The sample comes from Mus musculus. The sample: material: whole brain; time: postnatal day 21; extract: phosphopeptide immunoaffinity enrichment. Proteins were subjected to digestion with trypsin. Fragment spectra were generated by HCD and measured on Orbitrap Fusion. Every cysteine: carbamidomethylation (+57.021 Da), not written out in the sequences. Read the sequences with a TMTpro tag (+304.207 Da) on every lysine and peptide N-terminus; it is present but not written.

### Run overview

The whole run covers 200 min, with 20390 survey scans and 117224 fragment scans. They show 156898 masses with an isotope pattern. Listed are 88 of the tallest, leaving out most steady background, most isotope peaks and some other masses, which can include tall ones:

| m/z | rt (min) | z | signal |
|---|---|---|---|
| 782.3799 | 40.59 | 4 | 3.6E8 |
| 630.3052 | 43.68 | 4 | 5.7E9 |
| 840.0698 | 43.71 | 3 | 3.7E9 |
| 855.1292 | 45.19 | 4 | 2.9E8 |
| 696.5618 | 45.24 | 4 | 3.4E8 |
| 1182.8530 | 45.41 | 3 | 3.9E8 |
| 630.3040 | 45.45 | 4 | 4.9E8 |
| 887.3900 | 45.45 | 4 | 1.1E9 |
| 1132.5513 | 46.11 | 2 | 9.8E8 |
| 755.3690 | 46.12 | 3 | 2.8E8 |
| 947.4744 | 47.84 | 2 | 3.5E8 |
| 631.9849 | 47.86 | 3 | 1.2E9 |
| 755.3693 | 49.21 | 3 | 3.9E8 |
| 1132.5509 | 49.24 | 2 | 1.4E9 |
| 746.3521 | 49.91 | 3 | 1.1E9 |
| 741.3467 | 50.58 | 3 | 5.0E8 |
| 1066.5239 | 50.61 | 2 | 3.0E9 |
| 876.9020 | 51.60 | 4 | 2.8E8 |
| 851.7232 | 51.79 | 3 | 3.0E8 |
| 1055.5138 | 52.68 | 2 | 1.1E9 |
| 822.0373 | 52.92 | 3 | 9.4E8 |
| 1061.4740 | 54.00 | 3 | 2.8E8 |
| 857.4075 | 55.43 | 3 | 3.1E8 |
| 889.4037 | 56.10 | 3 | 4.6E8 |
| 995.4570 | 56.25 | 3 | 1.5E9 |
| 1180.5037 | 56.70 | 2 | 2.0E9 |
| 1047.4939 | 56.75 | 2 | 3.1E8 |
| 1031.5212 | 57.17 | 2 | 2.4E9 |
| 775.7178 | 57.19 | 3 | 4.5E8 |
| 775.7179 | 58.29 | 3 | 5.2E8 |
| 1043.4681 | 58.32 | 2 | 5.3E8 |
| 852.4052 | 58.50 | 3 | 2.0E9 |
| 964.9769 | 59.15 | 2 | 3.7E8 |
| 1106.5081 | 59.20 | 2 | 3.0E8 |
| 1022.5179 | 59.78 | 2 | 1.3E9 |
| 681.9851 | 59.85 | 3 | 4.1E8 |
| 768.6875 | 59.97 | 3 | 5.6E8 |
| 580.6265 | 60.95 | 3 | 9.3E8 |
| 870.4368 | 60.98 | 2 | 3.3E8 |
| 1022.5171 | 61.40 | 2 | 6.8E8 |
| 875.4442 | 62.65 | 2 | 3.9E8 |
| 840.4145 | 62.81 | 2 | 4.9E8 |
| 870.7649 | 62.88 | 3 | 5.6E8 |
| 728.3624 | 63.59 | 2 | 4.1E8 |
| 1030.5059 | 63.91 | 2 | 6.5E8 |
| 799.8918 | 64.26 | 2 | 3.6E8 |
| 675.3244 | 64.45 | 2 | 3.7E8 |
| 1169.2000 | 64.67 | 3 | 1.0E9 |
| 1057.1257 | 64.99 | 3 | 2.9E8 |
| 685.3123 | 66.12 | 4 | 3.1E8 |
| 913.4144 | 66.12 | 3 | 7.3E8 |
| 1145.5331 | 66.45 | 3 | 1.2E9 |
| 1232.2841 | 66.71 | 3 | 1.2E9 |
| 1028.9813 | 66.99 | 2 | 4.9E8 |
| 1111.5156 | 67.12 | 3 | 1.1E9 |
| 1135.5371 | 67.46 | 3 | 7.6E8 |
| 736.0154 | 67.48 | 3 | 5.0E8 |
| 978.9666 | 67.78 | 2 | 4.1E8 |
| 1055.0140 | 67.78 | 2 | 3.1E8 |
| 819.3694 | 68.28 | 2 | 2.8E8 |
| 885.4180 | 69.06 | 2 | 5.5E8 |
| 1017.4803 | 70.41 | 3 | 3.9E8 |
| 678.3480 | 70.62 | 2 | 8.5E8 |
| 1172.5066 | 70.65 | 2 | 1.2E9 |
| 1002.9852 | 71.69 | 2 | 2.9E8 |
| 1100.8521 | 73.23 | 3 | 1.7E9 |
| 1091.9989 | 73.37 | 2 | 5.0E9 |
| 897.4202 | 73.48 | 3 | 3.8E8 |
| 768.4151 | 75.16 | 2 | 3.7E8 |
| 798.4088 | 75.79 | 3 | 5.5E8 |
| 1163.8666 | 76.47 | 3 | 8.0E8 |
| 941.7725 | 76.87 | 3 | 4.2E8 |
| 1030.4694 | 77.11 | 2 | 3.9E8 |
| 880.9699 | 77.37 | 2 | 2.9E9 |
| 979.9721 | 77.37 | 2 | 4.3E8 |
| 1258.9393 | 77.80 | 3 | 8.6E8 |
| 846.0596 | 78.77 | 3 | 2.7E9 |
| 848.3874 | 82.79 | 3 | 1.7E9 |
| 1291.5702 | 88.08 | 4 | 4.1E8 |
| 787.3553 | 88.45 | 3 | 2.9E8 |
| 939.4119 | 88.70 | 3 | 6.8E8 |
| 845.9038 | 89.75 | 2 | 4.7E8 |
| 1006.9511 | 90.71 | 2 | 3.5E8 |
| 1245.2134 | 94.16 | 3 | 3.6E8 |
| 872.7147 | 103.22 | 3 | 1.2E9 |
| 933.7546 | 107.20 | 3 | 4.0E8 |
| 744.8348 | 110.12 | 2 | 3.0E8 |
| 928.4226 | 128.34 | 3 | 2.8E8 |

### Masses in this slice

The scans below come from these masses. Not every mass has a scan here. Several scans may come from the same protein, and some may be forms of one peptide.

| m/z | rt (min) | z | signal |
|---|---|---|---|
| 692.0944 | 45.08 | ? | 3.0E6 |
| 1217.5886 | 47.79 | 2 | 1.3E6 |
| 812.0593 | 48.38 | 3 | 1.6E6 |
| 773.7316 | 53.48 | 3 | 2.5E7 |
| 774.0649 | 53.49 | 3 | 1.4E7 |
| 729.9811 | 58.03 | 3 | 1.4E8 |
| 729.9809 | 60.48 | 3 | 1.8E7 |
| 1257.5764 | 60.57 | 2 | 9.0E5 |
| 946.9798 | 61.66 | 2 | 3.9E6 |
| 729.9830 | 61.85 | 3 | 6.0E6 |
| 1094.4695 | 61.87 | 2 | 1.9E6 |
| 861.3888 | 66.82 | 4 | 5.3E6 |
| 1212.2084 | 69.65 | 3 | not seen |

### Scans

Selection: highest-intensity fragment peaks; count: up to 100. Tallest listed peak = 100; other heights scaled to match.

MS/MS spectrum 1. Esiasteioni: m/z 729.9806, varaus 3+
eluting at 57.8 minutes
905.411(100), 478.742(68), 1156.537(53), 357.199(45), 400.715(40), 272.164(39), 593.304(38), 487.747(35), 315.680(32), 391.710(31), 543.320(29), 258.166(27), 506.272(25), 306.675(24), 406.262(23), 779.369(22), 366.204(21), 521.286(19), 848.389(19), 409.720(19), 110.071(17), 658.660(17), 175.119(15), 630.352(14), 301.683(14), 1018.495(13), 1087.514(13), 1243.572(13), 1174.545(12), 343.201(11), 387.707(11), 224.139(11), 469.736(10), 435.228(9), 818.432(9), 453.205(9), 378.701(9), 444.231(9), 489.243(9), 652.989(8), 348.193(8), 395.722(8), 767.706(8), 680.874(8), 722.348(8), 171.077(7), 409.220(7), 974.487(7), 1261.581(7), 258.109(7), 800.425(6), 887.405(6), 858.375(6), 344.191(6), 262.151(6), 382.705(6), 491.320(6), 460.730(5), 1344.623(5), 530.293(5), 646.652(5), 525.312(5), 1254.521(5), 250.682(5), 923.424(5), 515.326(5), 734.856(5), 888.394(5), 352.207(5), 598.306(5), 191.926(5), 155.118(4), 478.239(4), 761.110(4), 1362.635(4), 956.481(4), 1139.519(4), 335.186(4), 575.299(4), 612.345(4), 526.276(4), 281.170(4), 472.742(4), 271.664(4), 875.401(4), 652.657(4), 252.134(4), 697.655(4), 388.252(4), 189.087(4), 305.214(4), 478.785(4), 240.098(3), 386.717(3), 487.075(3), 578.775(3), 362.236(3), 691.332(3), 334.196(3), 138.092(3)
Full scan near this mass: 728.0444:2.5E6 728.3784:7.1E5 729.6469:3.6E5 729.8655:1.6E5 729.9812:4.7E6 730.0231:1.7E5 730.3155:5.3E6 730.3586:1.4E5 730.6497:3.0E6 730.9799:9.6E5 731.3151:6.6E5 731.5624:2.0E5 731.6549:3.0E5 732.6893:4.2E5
Proposed peptide: THSTSS(+79.97)SIGS(+79.97)GESPFSR (70%) or THSTSSS(+79.97)IGS(+79.97)GESPFSR (20%) or THSTS(+79.97)SSIGS(+79.97)GESPFSR (5%)
Ions assigned, assuming the first: 175.12 -> y1, 262.15 -> y2, 409.22 -> y3, 506.27 -> y4, 593.30 -> y5, 722.35 -> y6, 779.37 -> y7, 406.26 -> b1, 543.32 -> b2, 272.16 -> b2^2, 630.35 -> b3, 315.68 -> b3^2, 366.20 -> b4^2, 818.43 -> b5, 409.72 -> b5^2, 489.24 -> y4-17, 575.30 -> y5-18, 848.39 -> y8-98, 905.41 -> y9-98, 453.21 -> y9-98^2, 1018.50 -> y10-98, 525.31 -> b2-18, 612.35 -> b3-18, 306.68 -> b3-18^2, 357.20 -> b4-18^2, 800.43 -> b5-18, 400.72 -> b5-18^2, 444.23 -> b6-98^2, 974.49 -> b7-98, 487.75 -> b7-98^2, 515.33 -> a2, 171.08 -> internal ST-18, 189.09 -> internal ST, 110.07 -> imm(H), 305.21 -> tag ion

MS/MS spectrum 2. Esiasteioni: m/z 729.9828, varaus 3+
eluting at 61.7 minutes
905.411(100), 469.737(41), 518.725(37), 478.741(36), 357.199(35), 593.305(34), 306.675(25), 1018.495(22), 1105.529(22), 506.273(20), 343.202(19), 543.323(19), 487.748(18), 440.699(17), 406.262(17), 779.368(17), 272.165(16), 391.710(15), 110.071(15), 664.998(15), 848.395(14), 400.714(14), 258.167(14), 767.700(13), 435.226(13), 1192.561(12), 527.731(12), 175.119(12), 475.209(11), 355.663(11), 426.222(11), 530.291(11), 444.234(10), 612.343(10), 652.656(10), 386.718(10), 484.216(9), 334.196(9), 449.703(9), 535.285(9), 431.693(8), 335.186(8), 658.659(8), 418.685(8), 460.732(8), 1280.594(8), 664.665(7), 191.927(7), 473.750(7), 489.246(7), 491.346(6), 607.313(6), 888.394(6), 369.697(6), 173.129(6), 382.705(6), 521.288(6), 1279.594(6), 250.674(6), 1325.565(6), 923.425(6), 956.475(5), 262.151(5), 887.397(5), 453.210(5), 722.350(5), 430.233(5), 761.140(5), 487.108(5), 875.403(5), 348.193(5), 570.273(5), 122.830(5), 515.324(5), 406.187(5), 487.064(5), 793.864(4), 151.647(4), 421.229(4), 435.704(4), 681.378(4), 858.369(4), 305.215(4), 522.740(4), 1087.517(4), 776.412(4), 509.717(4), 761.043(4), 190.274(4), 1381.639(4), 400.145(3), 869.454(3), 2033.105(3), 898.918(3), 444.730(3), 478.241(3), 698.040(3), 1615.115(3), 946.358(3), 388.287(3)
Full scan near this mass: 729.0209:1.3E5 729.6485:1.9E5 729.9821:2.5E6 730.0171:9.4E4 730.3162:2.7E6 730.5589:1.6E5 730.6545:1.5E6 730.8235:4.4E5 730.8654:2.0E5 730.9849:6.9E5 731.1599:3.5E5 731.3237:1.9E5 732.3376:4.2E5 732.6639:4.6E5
Proposed peptide: THS(+79.97)TSSSIGS(+79.97)GESPFSR (98%)
Ions assigned: 175.12 -> y1, 262.15 -> y2, 506.27 -> y4, 593.31 -> y5, 722.35 -> y6, 779.37 -> y7, 946.36 -> y8, 406.26 -> b1, 543.32 -> b2, 272.17 -> b2^2, 355.66 -> b3^2, 406.19 -> b4^2, 449.70 -> b5^2, 489.25 -> y4-17, 848.40 -> y8-98, 905.41 -> y9-98, 453.21 -> y9-98^2, 1018.50 -> y10-98, 1105.53 -> y11-98, 1192.56 -> y12-98, 1279.59 -> y13-98, 612.34 -> b3-98, 306.68 -> b3-98^2, 357.20 -> b4-98^2, 400.71 -> b5-98^2, 440.70 -> b5-18^2, 444.23 -> b6-98^2, 484.22 -> b6-18^2, 487.75 -> b7-98^2, 527.73 -> b7-18^2, 515.32 -> a2, 110.07 -> imm(H), 305.22 -> tag ion, 1280.59 -> y13-98 13C

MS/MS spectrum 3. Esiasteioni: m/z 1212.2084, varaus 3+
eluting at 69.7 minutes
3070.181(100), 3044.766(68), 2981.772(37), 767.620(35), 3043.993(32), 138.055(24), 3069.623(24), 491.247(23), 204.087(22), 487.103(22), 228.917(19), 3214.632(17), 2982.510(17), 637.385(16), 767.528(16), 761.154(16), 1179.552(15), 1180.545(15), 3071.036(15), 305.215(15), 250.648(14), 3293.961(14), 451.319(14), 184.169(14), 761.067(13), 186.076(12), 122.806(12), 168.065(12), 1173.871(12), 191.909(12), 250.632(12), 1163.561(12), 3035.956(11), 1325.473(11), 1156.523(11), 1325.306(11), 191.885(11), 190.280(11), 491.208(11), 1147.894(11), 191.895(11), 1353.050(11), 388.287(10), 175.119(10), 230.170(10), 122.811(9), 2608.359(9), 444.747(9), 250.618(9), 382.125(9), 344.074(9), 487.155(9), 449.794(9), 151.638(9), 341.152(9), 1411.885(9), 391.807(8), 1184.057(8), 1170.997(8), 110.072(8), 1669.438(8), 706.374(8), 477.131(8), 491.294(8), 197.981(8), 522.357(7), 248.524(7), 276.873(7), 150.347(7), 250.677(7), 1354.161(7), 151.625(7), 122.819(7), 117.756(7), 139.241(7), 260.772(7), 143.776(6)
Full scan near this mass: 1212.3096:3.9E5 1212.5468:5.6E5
Proposed peptide: none found

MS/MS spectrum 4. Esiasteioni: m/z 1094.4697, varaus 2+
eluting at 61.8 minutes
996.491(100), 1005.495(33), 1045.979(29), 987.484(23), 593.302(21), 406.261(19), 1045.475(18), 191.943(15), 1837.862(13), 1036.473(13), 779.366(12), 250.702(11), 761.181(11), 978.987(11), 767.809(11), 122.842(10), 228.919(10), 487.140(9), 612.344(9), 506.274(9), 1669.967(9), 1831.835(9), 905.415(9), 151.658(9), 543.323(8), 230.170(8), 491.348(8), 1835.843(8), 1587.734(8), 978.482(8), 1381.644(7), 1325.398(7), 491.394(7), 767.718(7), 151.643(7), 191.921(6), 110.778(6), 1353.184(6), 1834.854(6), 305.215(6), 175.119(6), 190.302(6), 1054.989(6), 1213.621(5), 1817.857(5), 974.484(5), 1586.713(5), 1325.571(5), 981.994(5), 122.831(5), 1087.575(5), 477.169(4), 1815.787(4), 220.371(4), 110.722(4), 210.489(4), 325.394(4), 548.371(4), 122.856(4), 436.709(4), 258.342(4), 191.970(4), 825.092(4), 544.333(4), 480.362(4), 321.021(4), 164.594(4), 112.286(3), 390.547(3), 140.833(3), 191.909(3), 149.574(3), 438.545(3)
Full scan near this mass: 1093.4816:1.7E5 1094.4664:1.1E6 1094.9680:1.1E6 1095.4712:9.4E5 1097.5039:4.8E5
The same neutral mass as scan 2, in a different charge state and at about the same time. The peaks in common include that scan's b1, b2, y1, y4, y5 and y7.
Proposed peptide: THS(+79.97)TSSSIGS(+79.97)GESPFSR (50%) or THSTS(+79.97)SSIGS(+79.97)GESPFSR (15%) or THSTSSS(+79.97)IGS(+79.97)GESPFSR (10%) or THSTSS(+79.97)SIGS(+79.97)GESPFSR (10%)
Ions assigned, assuming the first: 175.12 -> y1, 506.27 -> y4, 593.30 -> y5, 779.37 -> y7, 406.26 -> b1, 543.32 -> b2, 905.42 -> y9-98, 612.34 -> b3-98, 974.48 -> b7-98, 1087.58 -> b8-98, 1045.48 -> precursor-98^2, 305.22 -> tag ion, 1045.98 -> precursor-98^2 13C

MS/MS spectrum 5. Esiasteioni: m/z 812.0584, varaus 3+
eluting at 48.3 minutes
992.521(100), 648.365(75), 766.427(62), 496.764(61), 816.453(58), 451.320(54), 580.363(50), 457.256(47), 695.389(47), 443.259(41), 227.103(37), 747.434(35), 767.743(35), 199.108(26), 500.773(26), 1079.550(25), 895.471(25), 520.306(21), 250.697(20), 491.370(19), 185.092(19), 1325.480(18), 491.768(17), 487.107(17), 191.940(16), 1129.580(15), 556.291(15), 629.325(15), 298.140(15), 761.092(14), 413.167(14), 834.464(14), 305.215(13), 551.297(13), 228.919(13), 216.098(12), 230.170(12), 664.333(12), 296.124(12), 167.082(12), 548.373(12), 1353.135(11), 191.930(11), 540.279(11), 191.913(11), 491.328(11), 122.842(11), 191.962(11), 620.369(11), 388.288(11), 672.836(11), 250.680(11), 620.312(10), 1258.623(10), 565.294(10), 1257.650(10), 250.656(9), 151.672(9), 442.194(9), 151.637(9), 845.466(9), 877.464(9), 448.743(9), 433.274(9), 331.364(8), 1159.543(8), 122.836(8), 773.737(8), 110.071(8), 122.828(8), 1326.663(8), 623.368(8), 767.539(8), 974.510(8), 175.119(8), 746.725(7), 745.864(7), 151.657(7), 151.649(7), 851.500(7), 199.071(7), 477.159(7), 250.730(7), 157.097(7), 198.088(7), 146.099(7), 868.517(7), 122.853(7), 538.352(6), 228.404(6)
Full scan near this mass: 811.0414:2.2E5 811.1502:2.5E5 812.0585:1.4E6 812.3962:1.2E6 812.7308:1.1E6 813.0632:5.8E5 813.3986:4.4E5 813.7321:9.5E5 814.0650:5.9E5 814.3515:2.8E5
Proposed peptide: GASQVSPS(+79.97)EQSPEADEK (60%) or GASQVS(+79.97)PSEQSPEADEK (35%)
Ions assigned, assuming the first: 451.32 -> y1, 580.36 -> y2, 695.39 -> y3, 766.43 -> y4, 895.47 -> y5, 992.52 -> y6, 496.76 -> y6^2, 1079.55 -> y7, 540.28 -> y7^2, 433.27 -> b2, 520.31 -> b3, 648.37 -> b4, 747.43 -> b5, 834.46 -> b6, 877.46 -> y5-18, 974.51 -> y6-18, 816.45 -> b6-18, 1129.58 -> b9-98, 1257.65 -> b10-98, 620.37 -> a4, 157.10 -> internal SP-28, 167.08 -> internal SP-18, 185.09 -> internal SP, 198.09 -> internal SQ-18, 199.11 -> internal PE-28, 216.10 -> internal SQ, 227.10 -> internal PE, 298.14 -> internal PEA, 413.17 -> internal PEAD, 442.19 -> internal EQSP, 305.22 -> tag ion

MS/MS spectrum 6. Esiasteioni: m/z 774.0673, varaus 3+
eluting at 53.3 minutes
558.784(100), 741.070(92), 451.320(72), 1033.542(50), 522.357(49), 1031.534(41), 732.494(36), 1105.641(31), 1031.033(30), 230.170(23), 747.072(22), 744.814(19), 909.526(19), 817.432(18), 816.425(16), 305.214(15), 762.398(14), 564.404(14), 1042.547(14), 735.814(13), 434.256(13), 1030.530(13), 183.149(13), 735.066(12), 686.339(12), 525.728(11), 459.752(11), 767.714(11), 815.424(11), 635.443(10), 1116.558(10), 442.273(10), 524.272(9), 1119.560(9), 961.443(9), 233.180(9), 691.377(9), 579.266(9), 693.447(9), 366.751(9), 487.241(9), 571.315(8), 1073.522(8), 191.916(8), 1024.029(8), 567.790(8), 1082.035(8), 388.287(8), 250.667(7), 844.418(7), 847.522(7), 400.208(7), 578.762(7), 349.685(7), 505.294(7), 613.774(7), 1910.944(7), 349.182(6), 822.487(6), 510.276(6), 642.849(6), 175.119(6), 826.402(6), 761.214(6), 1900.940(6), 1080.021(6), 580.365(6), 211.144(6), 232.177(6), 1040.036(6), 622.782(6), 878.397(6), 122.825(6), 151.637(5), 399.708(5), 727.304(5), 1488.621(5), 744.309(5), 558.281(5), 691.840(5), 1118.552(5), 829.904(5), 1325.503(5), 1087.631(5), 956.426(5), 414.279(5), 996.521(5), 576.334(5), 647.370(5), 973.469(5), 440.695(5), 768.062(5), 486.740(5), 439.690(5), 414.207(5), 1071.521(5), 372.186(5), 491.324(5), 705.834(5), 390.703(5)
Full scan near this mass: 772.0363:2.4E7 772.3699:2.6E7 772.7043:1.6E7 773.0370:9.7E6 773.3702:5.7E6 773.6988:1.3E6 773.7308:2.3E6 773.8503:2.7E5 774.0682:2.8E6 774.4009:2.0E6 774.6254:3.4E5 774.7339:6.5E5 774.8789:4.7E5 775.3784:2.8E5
Proposed peptide: EAAADRES(+79.97)PVSEEIK picked at isotope +1 (99%)
Ions assigned: 451.32 -> y1, 564.40 -> y2, 693.45 -> y3, 822.49 -> y4, 909.53 -> y5, 1105.64 -> y7, 434.26 -> b1, 505.29 -> b2, 576.33 -> b3, 647.37 -> b4, 762.40 -> b5, 459.75 -> b6^2, 524.27 -> b7^2, 705.83 -> b10^2, 878.40 -> b13^2, 1087.63 -> y7-18, 1116.56 -> b8-98, 558.78 -> b8-98^2, 741.07 -> precursor-98^3, 768.06 -> precursor-17^3, 414.21 -> internal AADR, 305.21 -> tag ion

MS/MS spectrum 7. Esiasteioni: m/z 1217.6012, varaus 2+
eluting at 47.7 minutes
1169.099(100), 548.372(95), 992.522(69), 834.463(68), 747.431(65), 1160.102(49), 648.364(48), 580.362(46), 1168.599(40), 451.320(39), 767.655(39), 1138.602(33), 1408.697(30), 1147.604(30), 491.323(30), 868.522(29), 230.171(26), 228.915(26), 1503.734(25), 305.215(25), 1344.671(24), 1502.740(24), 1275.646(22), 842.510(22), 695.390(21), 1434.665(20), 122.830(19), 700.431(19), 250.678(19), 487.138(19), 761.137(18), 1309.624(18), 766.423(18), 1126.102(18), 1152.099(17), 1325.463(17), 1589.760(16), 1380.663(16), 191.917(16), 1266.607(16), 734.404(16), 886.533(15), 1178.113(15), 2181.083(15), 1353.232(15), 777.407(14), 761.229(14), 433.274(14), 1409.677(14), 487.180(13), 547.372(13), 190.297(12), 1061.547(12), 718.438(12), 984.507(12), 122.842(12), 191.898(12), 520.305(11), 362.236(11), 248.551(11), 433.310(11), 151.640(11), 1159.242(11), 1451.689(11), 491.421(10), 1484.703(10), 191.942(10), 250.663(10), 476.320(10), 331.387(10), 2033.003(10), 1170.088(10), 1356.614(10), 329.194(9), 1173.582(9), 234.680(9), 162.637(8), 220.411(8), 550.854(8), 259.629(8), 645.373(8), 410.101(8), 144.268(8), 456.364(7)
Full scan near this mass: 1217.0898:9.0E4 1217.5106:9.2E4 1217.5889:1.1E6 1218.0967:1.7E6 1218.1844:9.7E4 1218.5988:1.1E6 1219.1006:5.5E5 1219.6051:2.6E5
Proposed peptide: GASQVSPSEQS(+79.97)PEADEK (90%)
Ions assigned: 451.32 -> y1, 580.36 -> y2, 695.39 -> y3, 766.42 -> y4, 992.52 -> y6, 362.24 -> b1, 433.27 -> b2, 520.31 -> b3, 648.36 -> b4, 747.43 -> b5, 834.46 -> b6, 1275.65 -> b10, 433.31 -> y1-18, 1061.55 -> y7-98, 1502.74 -> y11-98, 1589.76 -> y12-98, 1344.67 -> b11-98, 1168.60 -> precursor-98^2, 305.22 -> tag ion, 1169.10 -> precursor-98^2 13C, 1503.73 -> y11-98 13C

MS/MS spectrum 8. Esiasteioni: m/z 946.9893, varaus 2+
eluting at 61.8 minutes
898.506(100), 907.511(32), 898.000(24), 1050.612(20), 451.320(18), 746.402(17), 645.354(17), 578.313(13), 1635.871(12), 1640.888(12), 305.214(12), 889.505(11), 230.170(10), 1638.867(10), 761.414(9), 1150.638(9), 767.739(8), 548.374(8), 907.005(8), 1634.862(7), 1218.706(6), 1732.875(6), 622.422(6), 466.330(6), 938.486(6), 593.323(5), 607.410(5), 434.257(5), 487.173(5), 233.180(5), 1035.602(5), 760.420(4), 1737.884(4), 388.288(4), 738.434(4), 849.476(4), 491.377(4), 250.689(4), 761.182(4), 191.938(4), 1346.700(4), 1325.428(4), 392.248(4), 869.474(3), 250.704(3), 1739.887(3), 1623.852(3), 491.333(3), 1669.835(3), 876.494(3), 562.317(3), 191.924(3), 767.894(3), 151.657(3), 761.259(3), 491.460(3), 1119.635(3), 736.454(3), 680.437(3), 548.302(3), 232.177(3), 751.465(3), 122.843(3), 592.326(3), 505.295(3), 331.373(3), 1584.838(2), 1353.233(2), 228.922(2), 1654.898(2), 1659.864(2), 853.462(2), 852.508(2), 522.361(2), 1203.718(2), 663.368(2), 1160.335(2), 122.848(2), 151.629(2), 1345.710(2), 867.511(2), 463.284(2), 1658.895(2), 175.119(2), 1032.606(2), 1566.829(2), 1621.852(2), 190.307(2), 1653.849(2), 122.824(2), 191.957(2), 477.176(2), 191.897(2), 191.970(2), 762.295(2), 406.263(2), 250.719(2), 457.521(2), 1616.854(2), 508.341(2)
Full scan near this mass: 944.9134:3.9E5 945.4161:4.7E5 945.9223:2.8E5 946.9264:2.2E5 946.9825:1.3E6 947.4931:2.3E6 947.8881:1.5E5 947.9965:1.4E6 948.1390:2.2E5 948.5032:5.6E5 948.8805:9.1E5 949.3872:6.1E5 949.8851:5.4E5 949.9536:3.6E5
Proposed peptide: EAGTPS(+79.97)LDSEAK (45%) or EAGT(+79.97)PSLDSEAK (40%)
Ions assigned, assuming the first: 451.32 -> y1, 522.36 -> y2, 738.43 -> y4, 853.46 -> y5, 434.26 -> b1, 505.30 -> b2, 562.32 -> b3, 663.37 -> b4, 760.42 -> b5, 645.35 -> b4-18, 406.26 -> a1, 898.00 -> precursor-98^2, 305.21 -> tag ion

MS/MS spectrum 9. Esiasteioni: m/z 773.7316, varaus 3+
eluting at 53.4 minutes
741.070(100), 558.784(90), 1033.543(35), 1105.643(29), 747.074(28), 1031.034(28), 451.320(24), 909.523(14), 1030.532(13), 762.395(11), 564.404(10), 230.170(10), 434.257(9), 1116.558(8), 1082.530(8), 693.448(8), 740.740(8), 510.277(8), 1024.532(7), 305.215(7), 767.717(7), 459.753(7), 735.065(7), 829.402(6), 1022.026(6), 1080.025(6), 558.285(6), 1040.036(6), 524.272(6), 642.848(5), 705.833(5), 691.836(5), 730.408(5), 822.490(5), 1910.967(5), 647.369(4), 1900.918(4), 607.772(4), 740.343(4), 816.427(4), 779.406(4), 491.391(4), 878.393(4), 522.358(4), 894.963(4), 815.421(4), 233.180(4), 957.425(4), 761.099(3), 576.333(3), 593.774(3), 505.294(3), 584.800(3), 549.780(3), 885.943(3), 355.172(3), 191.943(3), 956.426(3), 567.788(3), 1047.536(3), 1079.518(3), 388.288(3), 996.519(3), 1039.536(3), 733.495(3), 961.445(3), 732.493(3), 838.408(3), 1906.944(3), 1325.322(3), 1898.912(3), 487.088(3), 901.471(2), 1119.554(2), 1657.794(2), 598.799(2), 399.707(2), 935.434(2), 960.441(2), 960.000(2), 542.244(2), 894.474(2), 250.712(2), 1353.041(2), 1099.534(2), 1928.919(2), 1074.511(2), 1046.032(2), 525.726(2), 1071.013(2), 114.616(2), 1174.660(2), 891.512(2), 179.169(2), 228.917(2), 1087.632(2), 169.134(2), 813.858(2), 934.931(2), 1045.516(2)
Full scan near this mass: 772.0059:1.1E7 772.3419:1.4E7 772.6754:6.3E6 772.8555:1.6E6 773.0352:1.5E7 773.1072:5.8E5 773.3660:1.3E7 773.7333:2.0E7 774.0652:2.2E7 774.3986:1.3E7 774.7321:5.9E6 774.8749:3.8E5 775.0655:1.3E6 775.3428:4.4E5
Proposed peptide: EAAADRES(+79.97)PVSEEIK (99%)
Ions assigned: 451.32 -> y1, 564.40 -> y2, 693.45 -> y3, 822.49 -> y4, 909.52 -> y5, 1105.64 -> y7, 434.26 -> b1, 505.29 -> b2, 576.33 -> b3, 647.37 -> b4, 762.40 -> b5, 459.75 -> b6^2, 1047.54 -> b7, 524.27 -> b7^2, 607.77 -> b8^2, 705.83 -> b10^2, 878.39 -> b13^2, 934.93 -> b14^2, 891.51 -> y5-18, 1087.63 -> y7-18, 1174.66 -> y8-98, 730.41 -> y10-98^2, 894.47 -> y14-98^2, 901.47 -> b6-17, 1116.56 -> b8-98, 558.78 -> b8-98^2, 740.34 -> b11-18^2, 1657.79 -> b13-98, 829.40 -> b13-98^2, 885.94 -> b14-98^2, 741.07 -> precursor-98^3, 542.24 -> internal PVSEE, 305.22 -> tag ion, 935.43 -> b14^2 13C

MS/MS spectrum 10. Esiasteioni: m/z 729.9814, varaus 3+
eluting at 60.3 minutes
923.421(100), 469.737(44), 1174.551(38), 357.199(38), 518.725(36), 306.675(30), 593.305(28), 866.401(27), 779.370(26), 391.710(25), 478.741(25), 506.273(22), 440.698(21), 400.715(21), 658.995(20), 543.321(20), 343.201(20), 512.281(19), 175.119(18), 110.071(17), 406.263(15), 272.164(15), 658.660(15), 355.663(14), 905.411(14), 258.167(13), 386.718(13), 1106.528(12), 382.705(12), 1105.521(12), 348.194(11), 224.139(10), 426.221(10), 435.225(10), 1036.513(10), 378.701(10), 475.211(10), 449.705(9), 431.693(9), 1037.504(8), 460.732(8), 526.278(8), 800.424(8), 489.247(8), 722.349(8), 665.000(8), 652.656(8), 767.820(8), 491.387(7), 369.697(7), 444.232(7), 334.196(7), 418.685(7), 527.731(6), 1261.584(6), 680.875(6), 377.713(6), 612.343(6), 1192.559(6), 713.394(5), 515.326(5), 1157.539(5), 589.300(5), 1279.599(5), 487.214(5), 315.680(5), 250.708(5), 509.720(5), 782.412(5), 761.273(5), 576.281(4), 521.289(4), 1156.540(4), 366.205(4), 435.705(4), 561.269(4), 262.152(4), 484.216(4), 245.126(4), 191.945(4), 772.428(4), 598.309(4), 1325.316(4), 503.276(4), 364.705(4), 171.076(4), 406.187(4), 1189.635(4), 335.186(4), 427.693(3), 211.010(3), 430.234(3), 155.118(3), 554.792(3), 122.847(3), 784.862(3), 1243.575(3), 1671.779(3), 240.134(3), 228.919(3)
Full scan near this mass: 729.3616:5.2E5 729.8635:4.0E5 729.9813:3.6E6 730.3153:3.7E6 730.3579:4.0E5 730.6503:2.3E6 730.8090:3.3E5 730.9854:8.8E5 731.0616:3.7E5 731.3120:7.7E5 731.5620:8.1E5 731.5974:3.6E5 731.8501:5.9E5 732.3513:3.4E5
Same precursor as scan 2. A modification may sit on another residue here, which would move the fragments between the two sites. The peaks in common include scan 2's b4^2, b5^2, y1, y2, y4, y5, y6 and y7.
Proposed peptide: THS(+79.97)TSSS(+79.97)IGSGESPFSR (75%) or THST(+79.97)SSS(+79.97)IGSGESPFSR (10%) or THS(+79.97)TSS(+79.97)SIGSGESPFSR (10%)
Ions assigned, assuming the first: 175.12 -> y1, 262.15 -> y2, 506.27 -> y4, 593.31 -> y5, 722.35 -> y6, 779.37 -> y7, 866.40 -> y8, 923.42 -> y9, 1036.51 -> y10, 406.26 -> b1, 543.32 -> b2, 272.16 -> b2^2, 355.66 -> b3^2, 406.19 -> b4^2, 449.71 -> b5^2, 245.13 -> y2-17, 489.25 -> y4-17, 576.28 -> y5-17, 905.41 -> y9-18, 1105.52 -> y11-98, 1192.56 -> y12-98, 1279.60 -> y13-98, 612.34 -> b3-98, 306.68 -> b3-98^2, 713.39 -> b4-98, 357.20 -> b4-98^2, 800.42 -> b5-98, 400.72 -> b5-98^2, 440.70 -> b5-18^2, 444.23 -> b6-98^2, 484.22 -> b6-18^2, 527.73 -> b7-98^2, 515.33 -> a2, 110.07 -> imm(H), 1106.53 -> y11-98 13C

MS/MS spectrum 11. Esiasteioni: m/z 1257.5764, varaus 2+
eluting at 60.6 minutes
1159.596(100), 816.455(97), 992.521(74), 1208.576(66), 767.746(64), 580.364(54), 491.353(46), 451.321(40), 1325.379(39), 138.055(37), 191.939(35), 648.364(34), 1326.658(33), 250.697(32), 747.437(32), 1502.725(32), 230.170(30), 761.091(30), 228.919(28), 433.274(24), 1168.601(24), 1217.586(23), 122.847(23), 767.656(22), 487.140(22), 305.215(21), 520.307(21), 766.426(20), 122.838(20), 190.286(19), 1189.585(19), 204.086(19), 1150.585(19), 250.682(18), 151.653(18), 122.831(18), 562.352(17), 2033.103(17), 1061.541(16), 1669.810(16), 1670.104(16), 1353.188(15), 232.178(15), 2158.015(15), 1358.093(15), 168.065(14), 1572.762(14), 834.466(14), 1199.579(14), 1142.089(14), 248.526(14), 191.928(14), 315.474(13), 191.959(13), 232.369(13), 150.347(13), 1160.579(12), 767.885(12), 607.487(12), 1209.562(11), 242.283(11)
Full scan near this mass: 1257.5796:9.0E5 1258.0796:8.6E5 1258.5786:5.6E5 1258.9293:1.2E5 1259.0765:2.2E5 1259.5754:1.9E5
Relative to scan 7, the neutral mass is about 79.95 Da heavier. Recurring here: that scan's b2, b3, b4, b5, y1, y2, y4 and y6.
Proposed peptide: GASQVS(+79.97)PSEQS(+79.97)PEADEK (80%) or GASQVSPS(+79.97)EQS(+79.97)PEADEK (15%)
Ions assigned, assuming the first: 451.32 -> y1, 580.36 -> y2, 766.43 -> y4, 992.52 -> y6, 433.27 -> b2, 520.31 -> b3, 648.36 -> b4, 747.44 -> b5, 562.35 -> y2-18, 1061.54 -> y7-98, 1502.73 -> y11-98, 816.46 -> b6-98, 1208.58 -> precursor-98^2, 305.22 -> tag ion

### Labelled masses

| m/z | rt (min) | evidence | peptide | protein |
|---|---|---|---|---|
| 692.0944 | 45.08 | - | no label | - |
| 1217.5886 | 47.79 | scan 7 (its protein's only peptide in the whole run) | GASQVSPSEQS(+79.97)PEADEK | Ttc3 (rests on one peptide) |
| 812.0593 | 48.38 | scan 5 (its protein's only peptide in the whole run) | GASQVSPS(+79.97)EQSPEADEK (site uncertain) | Ttc3 (rests on one peptide) |
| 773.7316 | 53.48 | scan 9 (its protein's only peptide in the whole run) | EAAADRES(+79.97)PVSEEIK | Gpr155 (rests on one peptide) |
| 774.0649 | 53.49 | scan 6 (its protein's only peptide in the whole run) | EAAADRES(+79.97)PVSEEIK picked at isotope +1 | Gpr155 (rests on one peptide) |
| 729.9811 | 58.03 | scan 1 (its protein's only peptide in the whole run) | THSTSS(+79.97)SIGS(+79.97)GESPFSR (site uncertain) | Ndrg3 (rests on one peptide) |
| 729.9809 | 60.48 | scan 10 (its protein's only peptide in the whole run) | THS(+79.97)TSSS(+79.97)IGSGESPFSR (site uncertain) | Ndrg3 (rests on one peptide) |
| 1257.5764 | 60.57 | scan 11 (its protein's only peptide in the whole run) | GASQVS(+79.97)PSEQS(+79.97)PEADEK (site uncertain) | Ttc3 (rests on one peptide) |
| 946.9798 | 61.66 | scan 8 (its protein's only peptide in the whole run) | EAGTPS(+79.97)LDSEAK (site uncertain) | Bcl9l (rests on one peptide) |
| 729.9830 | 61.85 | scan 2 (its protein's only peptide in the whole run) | THS(+79.97)TSSSIGS(+79.97)GESPFSR | Ndrg3 (rests on one peptide) |
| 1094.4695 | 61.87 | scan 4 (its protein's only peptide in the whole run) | THS(+79.97)TSSSIGS(+79.97)GESPFSR (site uncertain) | Ndrg3 (rests on one peptide) |
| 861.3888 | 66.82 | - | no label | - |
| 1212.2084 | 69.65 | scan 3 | no label | - |